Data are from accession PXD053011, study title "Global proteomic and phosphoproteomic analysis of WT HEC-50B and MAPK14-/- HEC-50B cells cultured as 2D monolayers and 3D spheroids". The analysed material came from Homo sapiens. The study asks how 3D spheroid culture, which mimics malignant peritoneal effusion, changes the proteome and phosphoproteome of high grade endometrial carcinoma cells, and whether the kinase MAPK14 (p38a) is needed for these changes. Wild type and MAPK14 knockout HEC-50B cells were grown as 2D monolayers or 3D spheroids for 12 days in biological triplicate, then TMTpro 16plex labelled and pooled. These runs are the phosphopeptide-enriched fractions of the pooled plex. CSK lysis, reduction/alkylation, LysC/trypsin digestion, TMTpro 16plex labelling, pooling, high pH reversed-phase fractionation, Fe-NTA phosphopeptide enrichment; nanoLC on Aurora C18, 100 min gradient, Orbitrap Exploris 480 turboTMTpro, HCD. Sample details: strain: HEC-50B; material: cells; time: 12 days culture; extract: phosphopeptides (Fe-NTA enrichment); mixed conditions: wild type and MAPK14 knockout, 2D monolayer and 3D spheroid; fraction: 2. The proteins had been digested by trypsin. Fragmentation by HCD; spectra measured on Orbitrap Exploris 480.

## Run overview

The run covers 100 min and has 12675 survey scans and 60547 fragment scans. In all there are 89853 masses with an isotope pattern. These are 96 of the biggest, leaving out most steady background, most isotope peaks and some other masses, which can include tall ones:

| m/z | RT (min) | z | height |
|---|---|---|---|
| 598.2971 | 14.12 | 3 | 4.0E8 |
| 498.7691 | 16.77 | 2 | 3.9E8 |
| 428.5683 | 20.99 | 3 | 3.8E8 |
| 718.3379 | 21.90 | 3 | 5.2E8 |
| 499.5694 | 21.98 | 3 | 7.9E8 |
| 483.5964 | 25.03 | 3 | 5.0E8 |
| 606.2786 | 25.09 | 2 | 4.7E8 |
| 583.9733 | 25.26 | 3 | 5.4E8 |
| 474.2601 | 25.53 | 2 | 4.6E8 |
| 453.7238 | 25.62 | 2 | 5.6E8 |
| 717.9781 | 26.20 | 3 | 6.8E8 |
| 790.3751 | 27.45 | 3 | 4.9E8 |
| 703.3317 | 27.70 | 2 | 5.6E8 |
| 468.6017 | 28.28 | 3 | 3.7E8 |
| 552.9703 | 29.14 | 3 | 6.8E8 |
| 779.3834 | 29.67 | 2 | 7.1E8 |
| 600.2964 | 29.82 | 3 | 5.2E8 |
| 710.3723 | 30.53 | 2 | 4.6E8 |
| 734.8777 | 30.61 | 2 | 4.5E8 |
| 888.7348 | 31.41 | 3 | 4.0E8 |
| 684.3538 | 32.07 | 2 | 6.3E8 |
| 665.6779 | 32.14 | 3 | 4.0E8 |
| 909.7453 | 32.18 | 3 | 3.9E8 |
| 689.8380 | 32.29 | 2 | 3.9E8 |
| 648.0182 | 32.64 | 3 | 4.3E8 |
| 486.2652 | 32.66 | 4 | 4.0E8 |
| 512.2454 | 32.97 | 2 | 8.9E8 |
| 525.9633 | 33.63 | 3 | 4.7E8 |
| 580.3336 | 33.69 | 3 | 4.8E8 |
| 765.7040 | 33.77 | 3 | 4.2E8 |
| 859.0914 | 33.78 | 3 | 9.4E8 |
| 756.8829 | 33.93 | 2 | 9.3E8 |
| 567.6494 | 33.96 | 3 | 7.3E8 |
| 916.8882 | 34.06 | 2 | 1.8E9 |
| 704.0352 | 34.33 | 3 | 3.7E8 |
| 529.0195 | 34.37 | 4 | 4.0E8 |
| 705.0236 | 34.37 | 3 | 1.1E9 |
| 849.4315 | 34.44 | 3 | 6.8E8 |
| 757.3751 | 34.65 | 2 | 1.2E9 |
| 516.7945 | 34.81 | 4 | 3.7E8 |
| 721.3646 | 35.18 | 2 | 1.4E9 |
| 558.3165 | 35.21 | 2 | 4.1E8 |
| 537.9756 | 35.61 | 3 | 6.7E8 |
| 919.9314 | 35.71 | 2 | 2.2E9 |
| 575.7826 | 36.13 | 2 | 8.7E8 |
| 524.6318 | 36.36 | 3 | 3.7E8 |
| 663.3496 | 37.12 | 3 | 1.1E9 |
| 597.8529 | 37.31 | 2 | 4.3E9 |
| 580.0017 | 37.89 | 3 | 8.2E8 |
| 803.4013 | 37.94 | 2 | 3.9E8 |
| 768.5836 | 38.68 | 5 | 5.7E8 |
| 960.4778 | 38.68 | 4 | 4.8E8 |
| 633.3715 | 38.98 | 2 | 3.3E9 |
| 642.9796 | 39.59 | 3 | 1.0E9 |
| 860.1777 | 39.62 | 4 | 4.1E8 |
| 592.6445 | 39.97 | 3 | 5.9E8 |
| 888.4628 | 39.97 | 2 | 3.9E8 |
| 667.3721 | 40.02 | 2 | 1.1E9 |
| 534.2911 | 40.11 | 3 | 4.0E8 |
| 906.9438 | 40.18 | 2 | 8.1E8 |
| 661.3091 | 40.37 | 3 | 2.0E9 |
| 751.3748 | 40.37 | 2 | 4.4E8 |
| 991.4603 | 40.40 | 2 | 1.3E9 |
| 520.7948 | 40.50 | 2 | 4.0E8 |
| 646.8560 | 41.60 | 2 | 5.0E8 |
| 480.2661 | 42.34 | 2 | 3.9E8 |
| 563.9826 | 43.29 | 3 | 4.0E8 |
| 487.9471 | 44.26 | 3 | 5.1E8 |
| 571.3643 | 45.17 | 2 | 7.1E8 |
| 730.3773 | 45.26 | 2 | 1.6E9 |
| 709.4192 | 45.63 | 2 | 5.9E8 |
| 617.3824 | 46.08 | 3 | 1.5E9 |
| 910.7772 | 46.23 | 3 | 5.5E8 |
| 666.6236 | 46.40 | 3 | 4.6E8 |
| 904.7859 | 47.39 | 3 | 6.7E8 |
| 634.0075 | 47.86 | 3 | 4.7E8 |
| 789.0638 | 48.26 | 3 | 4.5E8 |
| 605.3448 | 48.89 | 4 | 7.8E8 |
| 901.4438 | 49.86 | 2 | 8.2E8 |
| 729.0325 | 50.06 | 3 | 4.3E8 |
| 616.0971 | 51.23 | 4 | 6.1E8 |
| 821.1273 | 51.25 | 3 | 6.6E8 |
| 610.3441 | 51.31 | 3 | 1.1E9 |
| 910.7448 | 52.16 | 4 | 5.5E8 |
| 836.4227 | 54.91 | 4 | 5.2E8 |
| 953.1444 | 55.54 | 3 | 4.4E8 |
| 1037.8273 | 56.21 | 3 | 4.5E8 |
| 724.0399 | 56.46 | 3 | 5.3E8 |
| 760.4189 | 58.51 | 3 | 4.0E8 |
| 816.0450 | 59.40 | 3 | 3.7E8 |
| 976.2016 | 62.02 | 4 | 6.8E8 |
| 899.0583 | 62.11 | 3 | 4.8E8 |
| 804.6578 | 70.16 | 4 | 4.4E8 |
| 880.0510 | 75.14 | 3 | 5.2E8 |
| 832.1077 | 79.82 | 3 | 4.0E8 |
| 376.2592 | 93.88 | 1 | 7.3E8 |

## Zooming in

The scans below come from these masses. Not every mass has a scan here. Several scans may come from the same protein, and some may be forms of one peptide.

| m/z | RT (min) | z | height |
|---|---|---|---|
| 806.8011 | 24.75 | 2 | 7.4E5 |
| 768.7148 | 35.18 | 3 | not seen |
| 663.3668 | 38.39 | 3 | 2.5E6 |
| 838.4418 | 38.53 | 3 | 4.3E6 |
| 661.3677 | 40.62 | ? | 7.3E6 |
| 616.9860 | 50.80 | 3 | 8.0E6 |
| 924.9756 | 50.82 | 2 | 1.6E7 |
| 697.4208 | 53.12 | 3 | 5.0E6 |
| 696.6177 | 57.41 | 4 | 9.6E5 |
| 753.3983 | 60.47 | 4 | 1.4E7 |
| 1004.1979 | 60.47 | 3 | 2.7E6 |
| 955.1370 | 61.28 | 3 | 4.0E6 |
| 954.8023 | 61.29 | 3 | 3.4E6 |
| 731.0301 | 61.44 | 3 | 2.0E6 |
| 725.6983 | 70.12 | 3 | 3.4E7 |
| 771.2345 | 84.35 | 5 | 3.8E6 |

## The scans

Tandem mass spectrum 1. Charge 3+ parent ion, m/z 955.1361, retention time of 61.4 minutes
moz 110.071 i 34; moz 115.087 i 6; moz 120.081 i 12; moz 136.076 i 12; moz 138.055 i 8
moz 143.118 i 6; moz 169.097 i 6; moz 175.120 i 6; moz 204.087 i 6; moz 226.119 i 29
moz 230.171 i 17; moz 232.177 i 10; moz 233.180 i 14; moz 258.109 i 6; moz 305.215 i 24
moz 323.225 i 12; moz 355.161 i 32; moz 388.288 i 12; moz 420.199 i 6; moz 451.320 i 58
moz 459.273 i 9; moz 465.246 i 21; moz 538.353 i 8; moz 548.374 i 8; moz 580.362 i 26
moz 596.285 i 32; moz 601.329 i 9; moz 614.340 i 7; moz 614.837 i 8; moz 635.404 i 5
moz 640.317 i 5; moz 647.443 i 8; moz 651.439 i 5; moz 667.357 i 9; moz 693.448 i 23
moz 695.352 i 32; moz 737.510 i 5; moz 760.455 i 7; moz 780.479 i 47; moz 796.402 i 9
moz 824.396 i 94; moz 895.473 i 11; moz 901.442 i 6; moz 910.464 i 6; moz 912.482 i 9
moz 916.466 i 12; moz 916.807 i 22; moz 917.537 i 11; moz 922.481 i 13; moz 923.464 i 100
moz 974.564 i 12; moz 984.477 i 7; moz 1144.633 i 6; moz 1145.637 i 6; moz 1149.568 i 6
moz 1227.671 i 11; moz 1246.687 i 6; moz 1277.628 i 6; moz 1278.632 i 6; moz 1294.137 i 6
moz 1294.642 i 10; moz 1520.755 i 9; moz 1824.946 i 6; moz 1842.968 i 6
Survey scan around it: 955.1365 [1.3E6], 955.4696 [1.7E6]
Candidates:
* (+304.21)-C(+57.02)MVEVPQELETS(+79.97)TGHSLEK(+304.21) selected as M+1 [55%]
* (+304.21)-C(+57.02)MVEVPQELETST(+79.97)GHSLEK(+304.21) selected as M+1 [30%]
* (+304.21)-C(+57.02)MVEVPQELET(+79.97)STGHSLEK(+304.21) selected as M+1 [15%]
Positional isomers that this scan does not fully resolve.
Peak annotations (top candidate):
Imm-H: 110.071
PQ internal: 226.119
QE internal: 258.109
whole tag: 305.215
PQE internal: 355.161
y1+: 451.320
y5++: 459.273
b1+: 465.246
y2+: 580.362
b2+: 596.285
a3+: 667.357
y3+: 693.448
b3+: 695.352
y4+: 780.479
a4+: 796.402
b4+: 824.396
a5+: 895.473
y5+: 917.537
b5+: 923.464
y6+: 974.564
y8-H3PO4+: 1144.633
y8-H3PO4+ isotope: 1145.637
b8+: 1277.628
b8+ isotope: 1278.632

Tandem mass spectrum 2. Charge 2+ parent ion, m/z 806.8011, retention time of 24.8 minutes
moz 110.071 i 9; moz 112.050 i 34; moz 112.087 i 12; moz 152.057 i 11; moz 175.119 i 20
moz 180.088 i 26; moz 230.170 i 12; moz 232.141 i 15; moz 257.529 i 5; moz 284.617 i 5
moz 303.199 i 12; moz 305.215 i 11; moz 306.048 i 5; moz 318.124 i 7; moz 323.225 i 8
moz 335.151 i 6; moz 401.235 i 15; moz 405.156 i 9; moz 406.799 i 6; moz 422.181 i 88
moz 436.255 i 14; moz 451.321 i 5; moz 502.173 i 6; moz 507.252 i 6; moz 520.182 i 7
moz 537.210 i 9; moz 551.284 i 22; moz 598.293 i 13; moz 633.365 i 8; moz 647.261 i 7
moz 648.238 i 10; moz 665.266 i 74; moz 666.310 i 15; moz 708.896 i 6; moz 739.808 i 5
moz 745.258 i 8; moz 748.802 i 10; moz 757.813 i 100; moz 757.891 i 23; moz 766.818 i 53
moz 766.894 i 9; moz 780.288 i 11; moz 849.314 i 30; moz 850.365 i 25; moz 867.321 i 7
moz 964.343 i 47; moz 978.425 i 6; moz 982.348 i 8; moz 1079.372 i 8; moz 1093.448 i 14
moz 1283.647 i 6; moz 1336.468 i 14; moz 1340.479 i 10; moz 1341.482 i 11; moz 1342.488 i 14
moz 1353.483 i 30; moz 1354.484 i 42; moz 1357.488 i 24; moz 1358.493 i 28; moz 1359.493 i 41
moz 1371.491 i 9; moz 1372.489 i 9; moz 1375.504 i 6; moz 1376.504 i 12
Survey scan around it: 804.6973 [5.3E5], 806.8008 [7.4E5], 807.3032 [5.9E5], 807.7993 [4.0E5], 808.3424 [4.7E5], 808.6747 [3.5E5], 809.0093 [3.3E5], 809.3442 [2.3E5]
Candidates:
* (+304.21)-MDDS(+79.97)DQDSC(+57.02)R [99%]
Peak annotations:
Imm-R-NH3: 112.087
y1+: 175.119
whole tag: 305.215
y2-NH3+: 318.124
y2+: 335.151
y3-NH3+: 405.156
y3+: 422.181
b1+: 436.255
y4-NH3+: 520.182
y4+: 537.210
b2+: 551.284
y5-H2O+: 647.261
y5-NH3+: 648.238
y5+: 665.266
b3+: 666.310
parent-H3PO4++: 757.813
y6+: 780.288
y7-H3PO4+: 849.314
b5-H3PO4+: 850.365
y8-H3PO4+: 964.343
b6-H3PO4+: 978.425
y9-H3PO4+: 1079.372
b7-H3PO4+: 1093.448

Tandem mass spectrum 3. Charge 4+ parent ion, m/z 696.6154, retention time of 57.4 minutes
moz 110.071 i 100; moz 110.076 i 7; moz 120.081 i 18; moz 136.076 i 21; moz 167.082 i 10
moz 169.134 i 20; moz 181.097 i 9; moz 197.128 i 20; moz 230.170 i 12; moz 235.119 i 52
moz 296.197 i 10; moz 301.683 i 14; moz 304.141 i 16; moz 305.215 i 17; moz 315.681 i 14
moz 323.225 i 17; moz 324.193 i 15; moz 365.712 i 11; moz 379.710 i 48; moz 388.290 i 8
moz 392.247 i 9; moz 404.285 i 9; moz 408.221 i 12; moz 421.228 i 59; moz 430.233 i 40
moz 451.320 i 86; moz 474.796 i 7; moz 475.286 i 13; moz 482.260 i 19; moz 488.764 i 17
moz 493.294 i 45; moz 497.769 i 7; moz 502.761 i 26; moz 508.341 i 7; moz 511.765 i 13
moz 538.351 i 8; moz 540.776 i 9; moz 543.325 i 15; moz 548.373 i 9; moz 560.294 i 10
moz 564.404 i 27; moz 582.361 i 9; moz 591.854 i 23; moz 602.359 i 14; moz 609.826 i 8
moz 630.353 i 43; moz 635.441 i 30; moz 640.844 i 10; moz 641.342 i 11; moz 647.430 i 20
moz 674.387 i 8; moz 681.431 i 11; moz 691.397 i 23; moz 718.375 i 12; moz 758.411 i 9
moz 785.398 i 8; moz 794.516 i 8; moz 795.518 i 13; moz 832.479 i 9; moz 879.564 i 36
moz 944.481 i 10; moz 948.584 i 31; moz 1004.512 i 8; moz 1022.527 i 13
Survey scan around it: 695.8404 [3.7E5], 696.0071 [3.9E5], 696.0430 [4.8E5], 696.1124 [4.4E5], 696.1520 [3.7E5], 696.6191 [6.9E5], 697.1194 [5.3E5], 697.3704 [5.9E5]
Candidates:
* (+304.21)-STHQTYPVVADPHS(+79.97)PFAIK(+304.21) [99%]
Peak annotations:
Imm-H: 110.071
Imm-F: 120.081
Imm-Y: 136.076
PV-CO internal: 169.134
PV internal: 197.128
PH internal: 235.119
PVV internal: 296.197
whole tag: 305.215
b3++: 315.681
b4++: 379.710
b1+: 392.247
b5-H2O++: 421.228
b5++: 430.233
y1+: 451.320
y6-H3PO4++: 474.796
b2-H2O+: 475.286
PVVAD internal: 482.260
b2+: 493.294
b6-H2O++: 502.761
b6++: 511.765
y7-H3PO4++: 543.325
b7++: 560.294
y2+: 564.404
y8-H3PO4++: 591.854
a3+: 602.359
b8++: 609.826
b3+: 630.353
y3+: 635.441
y8++: 640.844
y8++ isotope: 641.342
b4+: 758.411
y13-H3PO4++: 832.479
y5+: 879.564
y6-H3PO4+: 948.584
b6-H2O+: 1004.512
b6+: 1022.527

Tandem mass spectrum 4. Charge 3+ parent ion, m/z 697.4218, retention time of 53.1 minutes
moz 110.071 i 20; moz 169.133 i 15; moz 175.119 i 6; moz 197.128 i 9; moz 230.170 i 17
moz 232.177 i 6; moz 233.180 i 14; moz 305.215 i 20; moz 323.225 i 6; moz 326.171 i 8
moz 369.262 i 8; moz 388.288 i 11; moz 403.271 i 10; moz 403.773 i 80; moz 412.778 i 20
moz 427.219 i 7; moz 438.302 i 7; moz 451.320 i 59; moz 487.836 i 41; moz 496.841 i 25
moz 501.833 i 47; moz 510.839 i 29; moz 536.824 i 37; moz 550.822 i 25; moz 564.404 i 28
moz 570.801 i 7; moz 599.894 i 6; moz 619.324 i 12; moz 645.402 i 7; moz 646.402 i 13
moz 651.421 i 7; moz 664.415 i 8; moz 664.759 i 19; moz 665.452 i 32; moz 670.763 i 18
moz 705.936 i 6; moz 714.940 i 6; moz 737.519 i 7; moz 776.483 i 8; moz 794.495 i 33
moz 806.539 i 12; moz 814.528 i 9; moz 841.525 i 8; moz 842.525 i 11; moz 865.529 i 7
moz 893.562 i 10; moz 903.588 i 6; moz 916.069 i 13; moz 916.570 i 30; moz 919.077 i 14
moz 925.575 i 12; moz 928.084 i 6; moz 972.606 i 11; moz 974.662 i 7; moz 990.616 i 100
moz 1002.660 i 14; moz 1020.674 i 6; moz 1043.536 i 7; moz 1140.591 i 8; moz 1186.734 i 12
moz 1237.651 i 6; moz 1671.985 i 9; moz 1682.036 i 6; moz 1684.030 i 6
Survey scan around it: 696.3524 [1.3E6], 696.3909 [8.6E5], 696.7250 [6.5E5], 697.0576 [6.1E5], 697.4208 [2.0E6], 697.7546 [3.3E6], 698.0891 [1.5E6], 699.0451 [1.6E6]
Candidates:
* (+304.21)-K(+304.21)S(+79.97)PVPVETLK(+304.21) [99%]
Peak annotations:
PV-CO internal: 169.133
PV internal: 197.128
whole tag: 305.215
PVE internal: 326.171
b1++: 369.262
b2-H3PO4++: 403.773
PVET internal: 427.219
y1+: 451.320
b4-H3PO4++: 501.833
b4++: 550.822
y2+: 564.404
b6-H3PO4++: 599.894
b7-H3PO4++: 664.415
parent-H3PO4+++: 664.759
y3+: 665.452
b8-H3PO4++: 714.940
b1+: 737.519
y4-H2O+: 776.483
y4+: 794.495
b2-H3PO4+: 806.539
y5+: 893.562
b3-H3PO4+: 903.588
y6-H2O+: 972.606
y6+: 990.616
b4-H3PO4+: 1002.660
y8+: 1186.734

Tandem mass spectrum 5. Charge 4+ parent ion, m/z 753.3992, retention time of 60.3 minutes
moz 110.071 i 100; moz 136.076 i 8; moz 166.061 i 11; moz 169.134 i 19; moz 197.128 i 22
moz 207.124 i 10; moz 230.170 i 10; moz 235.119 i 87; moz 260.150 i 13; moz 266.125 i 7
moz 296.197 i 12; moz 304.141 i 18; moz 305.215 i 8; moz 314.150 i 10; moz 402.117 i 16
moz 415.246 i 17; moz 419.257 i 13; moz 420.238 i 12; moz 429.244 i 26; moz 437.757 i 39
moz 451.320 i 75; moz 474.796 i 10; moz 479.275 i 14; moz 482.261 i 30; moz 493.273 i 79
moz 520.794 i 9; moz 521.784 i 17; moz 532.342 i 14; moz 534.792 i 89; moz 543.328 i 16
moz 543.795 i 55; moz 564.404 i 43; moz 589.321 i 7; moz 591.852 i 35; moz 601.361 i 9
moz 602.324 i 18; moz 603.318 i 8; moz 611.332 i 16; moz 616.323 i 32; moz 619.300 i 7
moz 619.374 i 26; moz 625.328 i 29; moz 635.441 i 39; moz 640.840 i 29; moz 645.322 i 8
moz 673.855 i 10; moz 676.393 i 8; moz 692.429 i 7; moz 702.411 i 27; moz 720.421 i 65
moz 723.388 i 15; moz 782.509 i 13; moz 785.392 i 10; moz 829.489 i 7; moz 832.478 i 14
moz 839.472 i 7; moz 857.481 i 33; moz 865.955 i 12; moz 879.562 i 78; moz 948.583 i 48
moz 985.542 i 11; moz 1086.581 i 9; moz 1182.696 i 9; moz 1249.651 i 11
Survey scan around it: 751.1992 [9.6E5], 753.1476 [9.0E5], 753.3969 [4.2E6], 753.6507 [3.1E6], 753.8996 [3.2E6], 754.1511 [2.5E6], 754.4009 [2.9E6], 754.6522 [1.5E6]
Against scan 3, the neutral mass is about 227.14 Da heavier. Shared peaks include that scan's y1+, y2+, y3+, y5+ and y8++. Moved by the same mass, divided by the ion's charge: scan 3's b1+ to 619.374 (b3+ here), b2+ to 720.421 (b4+ here), b3+ to 857.481 (b5+ here), b3++ to 429.244 (b5++ here), b4+ to 985.542 (b6+ here).
Candidates:
* (+304.21)-NLSTHQTYPVVADPHS(+79.97)PFAIK(+304.21) [99%]
Peak annotations:
Imm-H: 110.071
Imm-Y: 136.076
PV-CO internal: 169.134
PV internal: 197.128
PH-CO internal: 207.124
PH internal: 235.119
HQ internal: 266.125
PVV internal: 296.197
whole tag: 305.215
PHS(+79.97) internal: 402.117
b1+: 419.257
b5-H2O++: 420.238
b5++: 429.244
y1+: 451.320
y6-H3PO4++: 474.796
PVVAD internal: 482.261
b6++: 493.273
b2+: 532.342
b7-H2O++: 534.792
y7-H3PO4++: 543.328
b7++: 543.795
y2+: 564.404
y8-H3PO4++: 591.852
b3-H2O+: 601.361
b8-H2O++: 616.323
b3+: 619.374
b8++: 625.328
y3+: 635.441
y8++: 640.840
b9++: 673.855
a4+: 692.429
b4-H2O+: 702.411
b4+: 720.421
b10++: 723.388
y4+: 782.509
a5+: 829.489
y13-H3PO4++: 832.478
b5-H2O+: 839.472
b5+: 857.481
b13++: 865.955
y5+: 879.562
y6-H3PO4+: 948.583
b6+: 985.542
b7+: 1086.581
y8-H3PO4+: 1182.696
b8+: 1249.651

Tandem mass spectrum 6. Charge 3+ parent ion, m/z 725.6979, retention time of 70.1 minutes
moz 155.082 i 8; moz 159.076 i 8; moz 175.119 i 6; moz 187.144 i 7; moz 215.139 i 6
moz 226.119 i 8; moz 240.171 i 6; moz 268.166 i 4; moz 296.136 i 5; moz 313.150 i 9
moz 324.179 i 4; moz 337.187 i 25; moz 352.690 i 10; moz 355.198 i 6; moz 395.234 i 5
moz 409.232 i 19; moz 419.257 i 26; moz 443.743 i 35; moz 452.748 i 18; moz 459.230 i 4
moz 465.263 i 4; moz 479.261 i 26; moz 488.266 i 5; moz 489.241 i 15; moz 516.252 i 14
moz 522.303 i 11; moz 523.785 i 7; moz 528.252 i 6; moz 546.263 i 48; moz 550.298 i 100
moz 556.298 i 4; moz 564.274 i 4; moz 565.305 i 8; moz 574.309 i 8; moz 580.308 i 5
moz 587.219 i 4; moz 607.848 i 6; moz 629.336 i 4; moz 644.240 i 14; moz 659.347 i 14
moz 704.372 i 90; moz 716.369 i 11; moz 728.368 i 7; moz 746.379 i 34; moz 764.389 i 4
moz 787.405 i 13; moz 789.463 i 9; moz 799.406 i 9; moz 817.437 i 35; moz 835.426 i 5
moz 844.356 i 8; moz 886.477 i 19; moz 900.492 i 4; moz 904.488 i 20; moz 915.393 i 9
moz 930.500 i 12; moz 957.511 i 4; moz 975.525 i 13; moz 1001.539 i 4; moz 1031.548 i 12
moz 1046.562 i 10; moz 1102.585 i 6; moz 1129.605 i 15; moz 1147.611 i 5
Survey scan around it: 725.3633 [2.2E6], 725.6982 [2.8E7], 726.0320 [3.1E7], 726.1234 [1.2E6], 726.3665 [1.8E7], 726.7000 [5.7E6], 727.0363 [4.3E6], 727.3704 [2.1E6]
Candidates:
* (+304.21)-NMPGLSAATLASLGGTS(+79.97)SR [45%]
* (+304.21)-NMPGLSAATLASLGGTSS(+79.97)R [40%]
* (+304.21)-NMPGLSAATLASLGGT(+79.97)SSR [10%]
Positional isomers that this scan does not fully resolve.
Peak annotations (top candidate):
PG internal: 155.082
SA internal: 159.076
y1+: 175.119
TL-CO internal: 187.144
TL internal: 215.139
PGL internal: 268.166
PGLS internal: 355.198
b1+: 419.257
y5-H3PO4+: 489.241
a2+: 522.303
y6-H3PO4+: 546.263
b2+: 550.298
y5+: 587.219
b3-H2O+: 629.336
y6+: 644.240
y7-H3PO4+: 659.347
b4+: 704.372
y8-H3PO4+: 746.379
y8+: 844.356
b6-H2O+: 886.477
b6+: 904.488
y9+: 915.393
y10-H3PO4+: 930.500
b7-H2O+: 957.511
b7+: 975.525
y11-H3PO4+: 1031.548
b8+: 1046.562
y12-H3PO4+: 1102.585
b9-H2O+: 1129.605
b9+: 1147.611

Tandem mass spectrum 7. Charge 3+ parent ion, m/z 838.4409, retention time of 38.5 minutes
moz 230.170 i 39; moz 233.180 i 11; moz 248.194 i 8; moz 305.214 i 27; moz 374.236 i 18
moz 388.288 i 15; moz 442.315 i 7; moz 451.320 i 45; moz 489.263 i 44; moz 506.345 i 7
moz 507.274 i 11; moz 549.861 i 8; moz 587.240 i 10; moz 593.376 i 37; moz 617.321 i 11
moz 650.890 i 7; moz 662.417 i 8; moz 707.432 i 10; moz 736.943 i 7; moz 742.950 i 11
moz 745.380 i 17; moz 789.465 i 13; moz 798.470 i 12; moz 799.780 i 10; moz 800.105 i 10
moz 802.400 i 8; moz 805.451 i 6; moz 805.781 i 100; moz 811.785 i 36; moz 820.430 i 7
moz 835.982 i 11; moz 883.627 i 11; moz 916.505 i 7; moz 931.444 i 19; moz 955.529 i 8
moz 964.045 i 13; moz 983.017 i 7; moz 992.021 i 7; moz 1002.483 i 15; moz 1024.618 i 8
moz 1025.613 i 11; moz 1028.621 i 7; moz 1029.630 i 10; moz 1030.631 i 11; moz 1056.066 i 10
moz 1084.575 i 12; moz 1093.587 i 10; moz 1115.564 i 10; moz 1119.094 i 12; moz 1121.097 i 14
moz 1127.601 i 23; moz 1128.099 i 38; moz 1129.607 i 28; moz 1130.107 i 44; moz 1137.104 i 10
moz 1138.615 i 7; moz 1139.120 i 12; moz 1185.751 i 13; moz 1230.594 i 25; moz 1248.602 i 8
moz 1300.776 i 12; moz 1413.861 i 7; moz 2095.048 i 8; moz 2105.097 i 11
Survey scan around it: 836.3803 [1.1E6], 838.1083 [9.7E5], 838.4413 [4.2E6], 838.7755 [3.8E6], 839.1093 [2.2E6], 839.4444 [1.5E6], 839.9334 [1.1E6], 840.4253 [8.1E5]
Candidates:
* (+304.21)-S(+79.97)DQQGEALDSSQK(+304.21)K(+304.21) [99%]
Peak annotations:
whole tag: 305.214
y2++: 442.315
y1+: 451.320
b2-H3PO4+: 489.263
y3++: 506.345
y4++: 549.861
b2+: 587.240
y5++: 593.376
b3-H3PO4+: 617.321
y6++: 650.890
y7++: 707.432
y8++: 742.950
b4-H3PO4+: 745.380
y9-H2O++: 798.470
b5-H3PO4+: 802.400
parent-H3PO4+++: 805.781
y10++: 835.982
y2+: 883.627
b6-H3PO4+: 931.444
y12-NH3++: 955.529
y12++: 964.045
b13-H3PO4++: 983.017
b7-H3PO4+: 1002.483
b8-H3PO4+: 1115.564
y5+: 1185.751
b9-H3PO4+: 1230.594
y6+: 1300.776
y7+: 1413.861

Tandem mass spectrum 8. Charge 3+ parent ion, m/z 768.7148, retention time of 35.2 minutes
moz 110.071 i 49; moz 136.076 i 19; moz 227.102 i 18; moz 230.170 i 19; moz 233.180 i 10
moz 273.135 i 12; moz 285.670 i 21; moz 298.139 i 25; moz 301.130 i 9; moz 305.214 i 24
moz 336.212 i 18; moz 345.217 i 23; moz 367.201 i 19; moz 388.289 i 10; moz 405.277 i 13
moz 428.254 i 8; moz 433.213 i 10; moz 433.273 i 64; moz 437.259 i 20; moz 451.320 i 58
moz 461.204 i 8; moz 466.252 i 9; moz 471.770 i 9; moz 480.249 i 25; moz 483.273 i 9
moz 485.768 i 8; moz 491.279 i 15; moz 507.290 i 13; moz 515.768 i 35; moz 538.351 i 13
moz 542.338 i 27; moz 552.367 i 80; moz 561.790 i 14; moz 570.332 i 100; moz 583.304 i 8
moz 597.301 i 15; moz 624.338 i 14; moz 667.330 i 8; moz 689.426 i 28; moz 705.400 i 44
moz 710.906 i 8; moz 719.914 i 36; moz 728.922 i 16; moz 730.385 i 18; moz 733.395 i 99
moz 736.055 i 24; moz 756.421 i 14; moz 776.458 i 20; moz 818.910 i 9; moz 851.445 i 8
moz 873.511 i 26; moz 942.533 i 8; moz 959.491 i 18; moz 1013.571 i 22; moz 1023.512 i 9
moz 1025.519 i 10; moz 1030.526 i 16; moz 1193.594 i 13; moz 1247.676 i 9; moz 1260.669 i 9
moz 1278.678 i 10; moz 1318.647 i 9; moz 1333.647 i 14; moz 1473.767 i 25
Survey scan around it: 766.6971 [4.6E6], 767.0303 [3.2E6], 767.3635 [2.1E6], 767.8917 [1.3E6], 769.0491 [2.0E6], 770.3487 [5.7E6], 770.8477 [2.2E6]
Candidates:
* (+304.21)-QHYPEAYAS(+79.97)PSHTK(+304.21) [99%]
Peak annotations:
Imm-H: 110.071
Imm-Y: 136.076
PE internal: 227.102
HY-CO internal: 273.135
b2++: 285.670
PEA internal: 298.139
HY internal: 301.130
whole tag: 305.214
y3-H2O++: 336.212
y3++: 345.217
b3++: 367.201
a1+: 405.277
y5-H2O++: 428.254
b1+: 433.273
y5++: 437.259
y1+: 451.320
YPEA internal: 461.204
y6-H3PO4++: 471.770
b5++: 480.249
y7-H3PO4++: 507.290
b6++: 515.768
a2+: 542.338
y2+: 552.367
b2+: 570.332
b7++: 597.301
y9-H3PO4++: 624.338
b9-H3PO4++: 667.330
y3+: 689.426
a3+: 705.400
b3+: 733.395
parent-H3PO4+++: 736.055
y4+: 776.458
y12-H3PO4++: 818.910
y5+: 873.511
y6-H3PO4+: 942.533
b5+: 959.491
y7-H3PO4+: 1013.571
b6+: 1030.526
b7+: 1193.594
y9-H3PO4+: 1247.676
b9-H3PO4+: 1333.647
y11-H3PO4+: 1473.767

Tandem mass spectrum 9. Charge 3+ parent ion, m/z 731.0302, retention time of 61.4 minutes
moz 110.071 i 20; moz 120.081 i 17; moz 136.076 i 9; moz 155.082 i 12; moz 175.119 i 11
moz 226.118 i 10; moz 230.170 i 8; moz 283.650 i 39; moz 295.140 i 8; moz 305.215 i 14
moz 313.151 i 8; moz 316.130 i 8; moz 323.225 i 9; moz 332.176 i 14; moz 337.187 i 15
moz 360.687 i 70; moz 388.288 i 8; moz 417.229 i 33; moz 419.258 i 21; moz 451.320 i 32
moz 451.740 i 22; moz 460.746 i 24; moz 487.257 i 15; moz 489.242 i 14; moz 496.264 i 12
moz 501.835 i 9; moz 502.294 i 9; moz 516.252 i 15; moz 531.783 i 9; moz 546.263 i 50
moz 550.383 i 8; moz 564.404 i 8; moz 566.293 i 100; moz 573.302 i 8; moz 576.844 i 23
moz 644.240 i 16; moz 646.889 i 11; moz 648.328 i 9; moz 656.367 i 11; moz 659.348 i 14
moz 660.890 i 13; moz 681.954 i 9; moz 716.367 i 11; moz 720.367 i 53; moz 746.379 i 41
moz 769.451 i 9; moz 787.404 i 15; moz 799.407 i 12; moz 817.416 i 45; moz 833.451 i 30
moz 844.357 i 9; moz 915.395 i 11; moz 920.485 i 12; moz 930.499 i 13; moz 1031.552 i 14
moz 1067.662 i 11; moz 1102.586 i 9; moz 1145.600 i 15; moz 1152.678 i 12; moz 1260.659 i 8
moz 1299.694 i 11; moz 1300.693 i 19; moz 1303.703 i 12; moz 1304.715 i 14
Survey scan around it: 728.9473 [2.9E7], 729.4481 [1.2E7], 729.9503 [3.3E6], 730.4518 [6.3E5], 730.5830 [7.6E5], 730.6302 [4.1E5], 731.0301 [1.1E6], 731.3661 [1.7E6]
Candidates:
* (+304.21)-NM(+15.99)PGLSAATLASLGGTS(+79.97)SR [40%]
* (+304.21)-NM(+15.99)PGLSAATLASLGGTSS(+79.97)R [40%]
* (+304.21)-NM(+15.99)PGLSAATLASLGGT(+79.97)SSR [20%]
Positional isomers that this scan does not fully resolve.
Peak annotations (top candidate):
PG internal: 155.082
y1+: 175.119
whole tag: 305.215
b1+: 419.258
y5-H3PO4+: 489.242
b2-CH4SO+: 502.294
y6-H3PO4+: 546.263
b2+: 566.293
y6+: 644.240
b4-CH4SO+: 656.367
y7-H3PO4+: 659.348
b4+: 720.367
y8-H3PO4+: 746.379
b5-CH4SO+: 769.451
y9-H3PO4+: 817.416
b5+: 833.451
y8+: 844.357
y9+: 915.395
b6+: 920.485
y10-H3PO4+: 930.499
y11-H3PO4+: 1031.552
y12-H3PO4+: 1102.586
b9-H2O+: 1145.600
y14-H3PO4+: 1260.659

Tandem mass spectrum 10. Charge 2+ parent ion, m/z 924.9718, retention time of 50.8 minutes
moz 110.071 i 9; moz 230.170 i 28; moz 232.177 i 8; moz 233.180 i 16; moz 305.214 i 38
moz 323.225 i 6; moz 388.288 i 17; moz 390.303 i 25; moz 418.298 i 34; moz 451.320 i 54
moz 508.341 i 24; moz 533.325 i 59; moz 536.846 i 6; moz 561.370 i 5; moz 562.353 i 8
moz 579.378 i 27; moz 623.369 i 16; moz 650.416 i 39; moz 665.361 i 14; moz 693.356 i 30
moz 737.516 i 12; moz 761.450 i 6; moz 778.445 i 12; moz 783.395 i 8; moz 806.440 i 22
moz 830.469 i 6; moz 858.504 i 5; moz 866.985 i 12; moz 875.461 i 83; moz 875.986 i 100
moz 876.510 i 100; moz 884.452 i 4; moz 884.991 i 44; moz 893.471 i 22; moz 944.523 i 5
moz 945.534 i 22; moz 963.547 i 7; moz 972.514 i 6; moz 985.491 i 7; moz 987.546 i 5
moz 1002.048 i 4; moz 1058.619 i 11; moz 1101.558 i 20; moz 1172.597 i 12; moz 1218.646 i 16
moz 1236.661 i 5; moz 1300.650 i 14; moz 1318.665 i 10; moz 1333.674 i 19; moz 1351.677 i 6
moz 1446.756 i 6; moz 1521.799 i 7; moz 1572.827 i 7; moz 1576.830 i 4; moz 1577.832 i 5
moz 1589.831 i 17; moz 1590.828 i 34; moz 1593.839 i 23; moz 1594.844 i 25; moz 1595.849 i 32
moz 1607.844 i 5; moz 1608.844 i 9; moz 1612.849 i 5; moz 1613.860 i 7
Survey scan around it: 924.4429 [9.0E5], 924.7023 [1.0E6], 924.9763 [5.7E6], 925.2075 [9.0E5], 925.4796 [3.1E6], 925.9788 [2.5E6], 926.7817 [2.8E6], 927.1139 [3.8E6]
Candidates:
* (+304.21)-IDC(+57.02)LS(+79.97)PEAQK(+304.21) [99%]
Peak annotations:
whole tag: 305.214
a1+: 390.303
b1+: 418.298
y1+: 451.320
b2+: 533.325
y2-H2O+: 561.370
y2-NH3+: 562.353
y2+: 579.378
y3+: 650.416
a3+: 665.361
b3+: 693.356
y4-H2O+: 761.450
a4+: 778.445
b4+: 806.440
y5-H2O+: 858.504
b5-H3PO4+: 875.461
parent-H3PO4++: 875.986
y5+: 876.510
y6-H3PO4+: 945.534
b6-H3PO4+: 972.514
y7-H3PO4+: 1058.619
b7-H3PO4+: 1101.558
b8-H3PO4+: 1172.597
y8-H3PO4+: 1218.646
b9-H3PO4+: 1300.650
y9-H3PO4+: 1333.674

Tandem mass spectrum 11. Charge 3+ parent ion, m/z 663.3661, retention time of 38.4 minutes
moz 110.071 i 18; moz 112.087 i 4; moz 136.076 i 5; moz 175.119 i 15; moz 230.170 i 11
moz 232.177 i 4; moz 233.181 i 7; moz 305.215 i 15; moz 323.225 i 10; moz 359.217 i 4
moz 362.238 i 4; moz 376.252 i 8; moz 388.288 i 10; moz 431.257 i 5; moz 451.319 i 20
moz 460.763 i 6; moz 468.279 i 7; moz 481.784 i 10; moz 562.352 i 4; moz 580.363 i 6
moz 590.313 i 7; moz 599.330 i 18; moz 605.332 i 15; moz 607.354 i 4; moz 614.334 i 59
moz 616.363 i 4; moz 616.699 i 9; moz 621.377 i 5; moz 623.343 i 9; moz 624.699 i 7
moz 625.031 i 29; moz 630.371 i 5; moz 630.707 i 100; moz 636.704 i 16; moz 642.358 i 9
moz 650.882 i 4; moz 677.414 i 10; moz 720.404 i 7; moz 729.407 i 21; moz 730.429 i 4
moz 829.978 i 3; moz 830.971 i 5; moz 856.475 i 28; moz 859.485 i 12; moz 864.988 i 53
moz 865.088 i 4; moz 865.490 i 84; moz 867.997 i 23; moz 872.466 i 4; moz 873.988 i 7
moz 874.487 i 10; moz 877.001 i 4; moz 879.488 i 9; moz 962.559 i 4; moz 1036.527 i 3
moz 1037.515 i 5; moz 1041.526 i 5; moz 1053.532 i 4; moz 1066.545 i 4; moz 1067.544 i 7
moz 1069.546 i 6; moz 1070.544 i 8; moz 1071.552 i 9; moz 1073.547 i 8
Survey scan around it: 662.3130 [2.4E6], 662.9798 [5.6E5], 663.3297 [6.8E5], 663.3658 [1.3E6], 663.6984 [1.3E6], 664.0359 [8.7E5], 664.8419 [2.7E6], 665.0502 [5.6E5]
Candidates:
* (+304.21)-GS(+79.97)LRVEERPEK(+304.21) [99%]
Peak annotations:
Imm-R-NH3: 112.087
whole tag: 305.215
b1+: 362.238
b2-H3PO4+: 431.257
y1+: 451.319
y5++: 481.784
y2-H2O+: 562.352
y2+: 580.363
b8-H3PO4++: 607.354
parent-H3PO4+++: 630.707
y3+: 677.414
b10-H3PO4++: 720.404
y9++: 730.429
y5+: 962.559

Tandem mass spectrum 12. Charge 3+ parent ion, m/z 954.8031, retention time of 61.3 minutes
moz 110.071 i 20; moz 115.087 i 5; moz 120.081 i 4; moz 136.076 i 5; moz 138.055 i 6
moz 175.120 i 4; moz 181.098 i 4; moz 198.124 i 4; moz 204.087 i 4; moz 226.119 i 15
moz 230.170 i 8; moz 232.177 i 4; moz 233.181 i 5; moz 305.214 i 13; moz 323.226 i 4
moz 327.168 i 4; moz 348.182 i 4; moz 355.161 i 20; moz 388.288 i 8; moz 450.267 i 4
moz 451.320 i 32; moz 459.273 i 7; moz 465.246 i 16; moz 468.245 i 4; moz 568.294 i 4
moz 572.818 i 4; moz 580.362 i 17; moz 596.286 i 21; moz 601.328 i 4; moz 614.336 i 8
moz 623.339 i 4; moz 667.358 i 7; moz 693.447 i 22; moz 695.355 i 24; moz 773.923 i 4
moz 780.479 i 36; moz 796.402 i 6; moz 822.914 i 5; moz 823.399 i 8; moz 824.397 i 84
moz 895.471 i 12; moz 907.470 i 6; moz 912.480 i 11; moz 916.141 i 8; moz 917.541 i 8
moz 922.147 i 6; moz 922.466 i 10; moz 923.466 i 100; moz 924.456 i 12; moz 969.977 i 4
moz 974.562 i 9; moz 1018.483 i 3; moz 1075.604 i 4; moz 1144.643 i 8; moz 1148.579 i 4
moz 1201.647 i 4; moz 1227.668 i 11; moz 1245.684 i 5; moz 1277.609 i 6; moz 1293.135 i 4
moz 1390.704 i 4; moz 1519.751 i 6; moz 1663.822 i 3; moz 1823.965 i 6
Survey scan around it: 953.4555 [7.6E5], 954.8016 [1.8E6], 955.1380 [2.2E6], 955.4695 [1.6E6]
Candidates:
* (+304.21)-C(+57.02)MVEVPQELETS(+79.97)TGHSLEK(+304.21) [95%]
Peak annotations:
Imm-H: 110.071
PQ-CO internal: 198.124
PQ internal: 226.119
whole tag: 305.214
PQE internal: 355.161
y5-H2O++: 450.267
y1+: 451.320
y5++: 459.273
b1+: 465.246
PQEL internal: 468.245
a2+: 568.294
y8-H3PO4++: 572.818
y2+: 580.362
b2+: 596.286
y9-H3PO4++: 623.339
a3+: 667.358
y3+: 693.447
b3+: 695.355
y4+: 780.479
a4+: 796.402
b4+: 824.397
a5+: 895.471
y5+: 917.541
parent-H3PO4+++: 922.147
b5+: 923.466
y6+: 974.562
y7+: 1075.604
b7+: 1148.579
y9-H3PO4+: 1245.684
b8+: 1277.609
b9+: 1390.704
b10+: 1519.751

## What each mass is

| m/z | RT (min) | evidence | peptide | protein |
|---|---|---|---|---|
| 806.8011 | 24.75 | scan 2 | (+304.21)-MDDS(+79.97)DQDSC(+57.02)R | PAX8 |
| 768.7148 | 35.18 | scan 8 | (+304.21)-QHYPEAYAS(+79.97)PSHTK(+304.21) | PAX8 |
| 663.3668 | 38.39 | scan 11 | (+304.21)-GS(+79.97)LRVEERPEK(+304.21) | LRRFIP1 |
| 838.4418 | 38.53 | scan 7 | (+304.21)-S(+79.97)DQQGEALDSSQK(+304.21)K(+304.21) | LRRFIP1 |
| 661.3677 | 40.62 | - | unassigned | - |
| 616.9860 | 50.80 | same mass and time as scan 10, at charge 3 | (+304.21)-IDC(+57.02)LS(+79.97)PEAQK(+304.21) | LRRFIP1 |
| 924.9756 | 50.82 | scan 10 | (+304.21)-IDC(+57.02)LS(+79.97)PEAQK(+304.21) | LRRFIP1 |
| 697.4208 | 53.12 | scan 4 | (+304.21)-K(+304.21)S(+79.97)PVPVETLK(+304.21) | LRRFIP1 |
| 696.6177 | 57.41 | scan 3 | (+304.21)-STHQTYPVVADPHS(+79.97)PFAIK(+304.21) | PAX8 |
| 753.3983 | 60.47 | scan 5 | (+304.21)-NLSTHQTYPVVADPHS(+79.97)PFAIK(+304.21) | PAX8 |
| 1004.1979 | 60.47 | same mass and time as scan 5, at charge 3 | (+304.21)-NLSTHQTYPVVADPHS(+79.97)PFAIK(+304.21) | PAX8 |
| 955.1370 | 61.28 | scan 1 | (+304.21)-C(+57.02)MVEVPQELETS(+79.97)TGHSLEK(+304.21) selected as M+1 (site uncertain) | LRRFIP1 |
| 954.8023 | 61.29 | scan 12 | (+304.21)-C(+57.02)MVEVPQELETS(+79.97)TGHSLEK(+304.21) | LRRFIP1 |
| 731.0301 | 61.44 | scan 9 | (+304.21)-NM(+15.99)PGLSAATLASLGGTS(+79.97)SR (site uncertain) | LRRFIP1 |
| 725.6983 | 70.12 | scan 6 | (+304.21)-NMPGLSAATLASLGGTS(+79.97)SR (site uncertain) | LRRFIP1 |
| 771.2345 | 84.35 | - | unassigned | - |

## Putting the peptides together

- Scans 1, 4, 6, 7, 9, 10, 11 and 12: 6 peptides of Leucine-rich repeat flightless-interacting protein 1 (LRRFIP1, Q32MZ4). These scans cover residues 12-21, 80-90, 99-117, 456-474, 555-568 and 580-589 of its 808 residues.
- Scans 2, 3, 5 and 8: 4 peptides of Paired box protein Pax-8 (PAX8, Q06710). These scans cover residues 198-207, 243-256 and 288-308 of its 450 residues.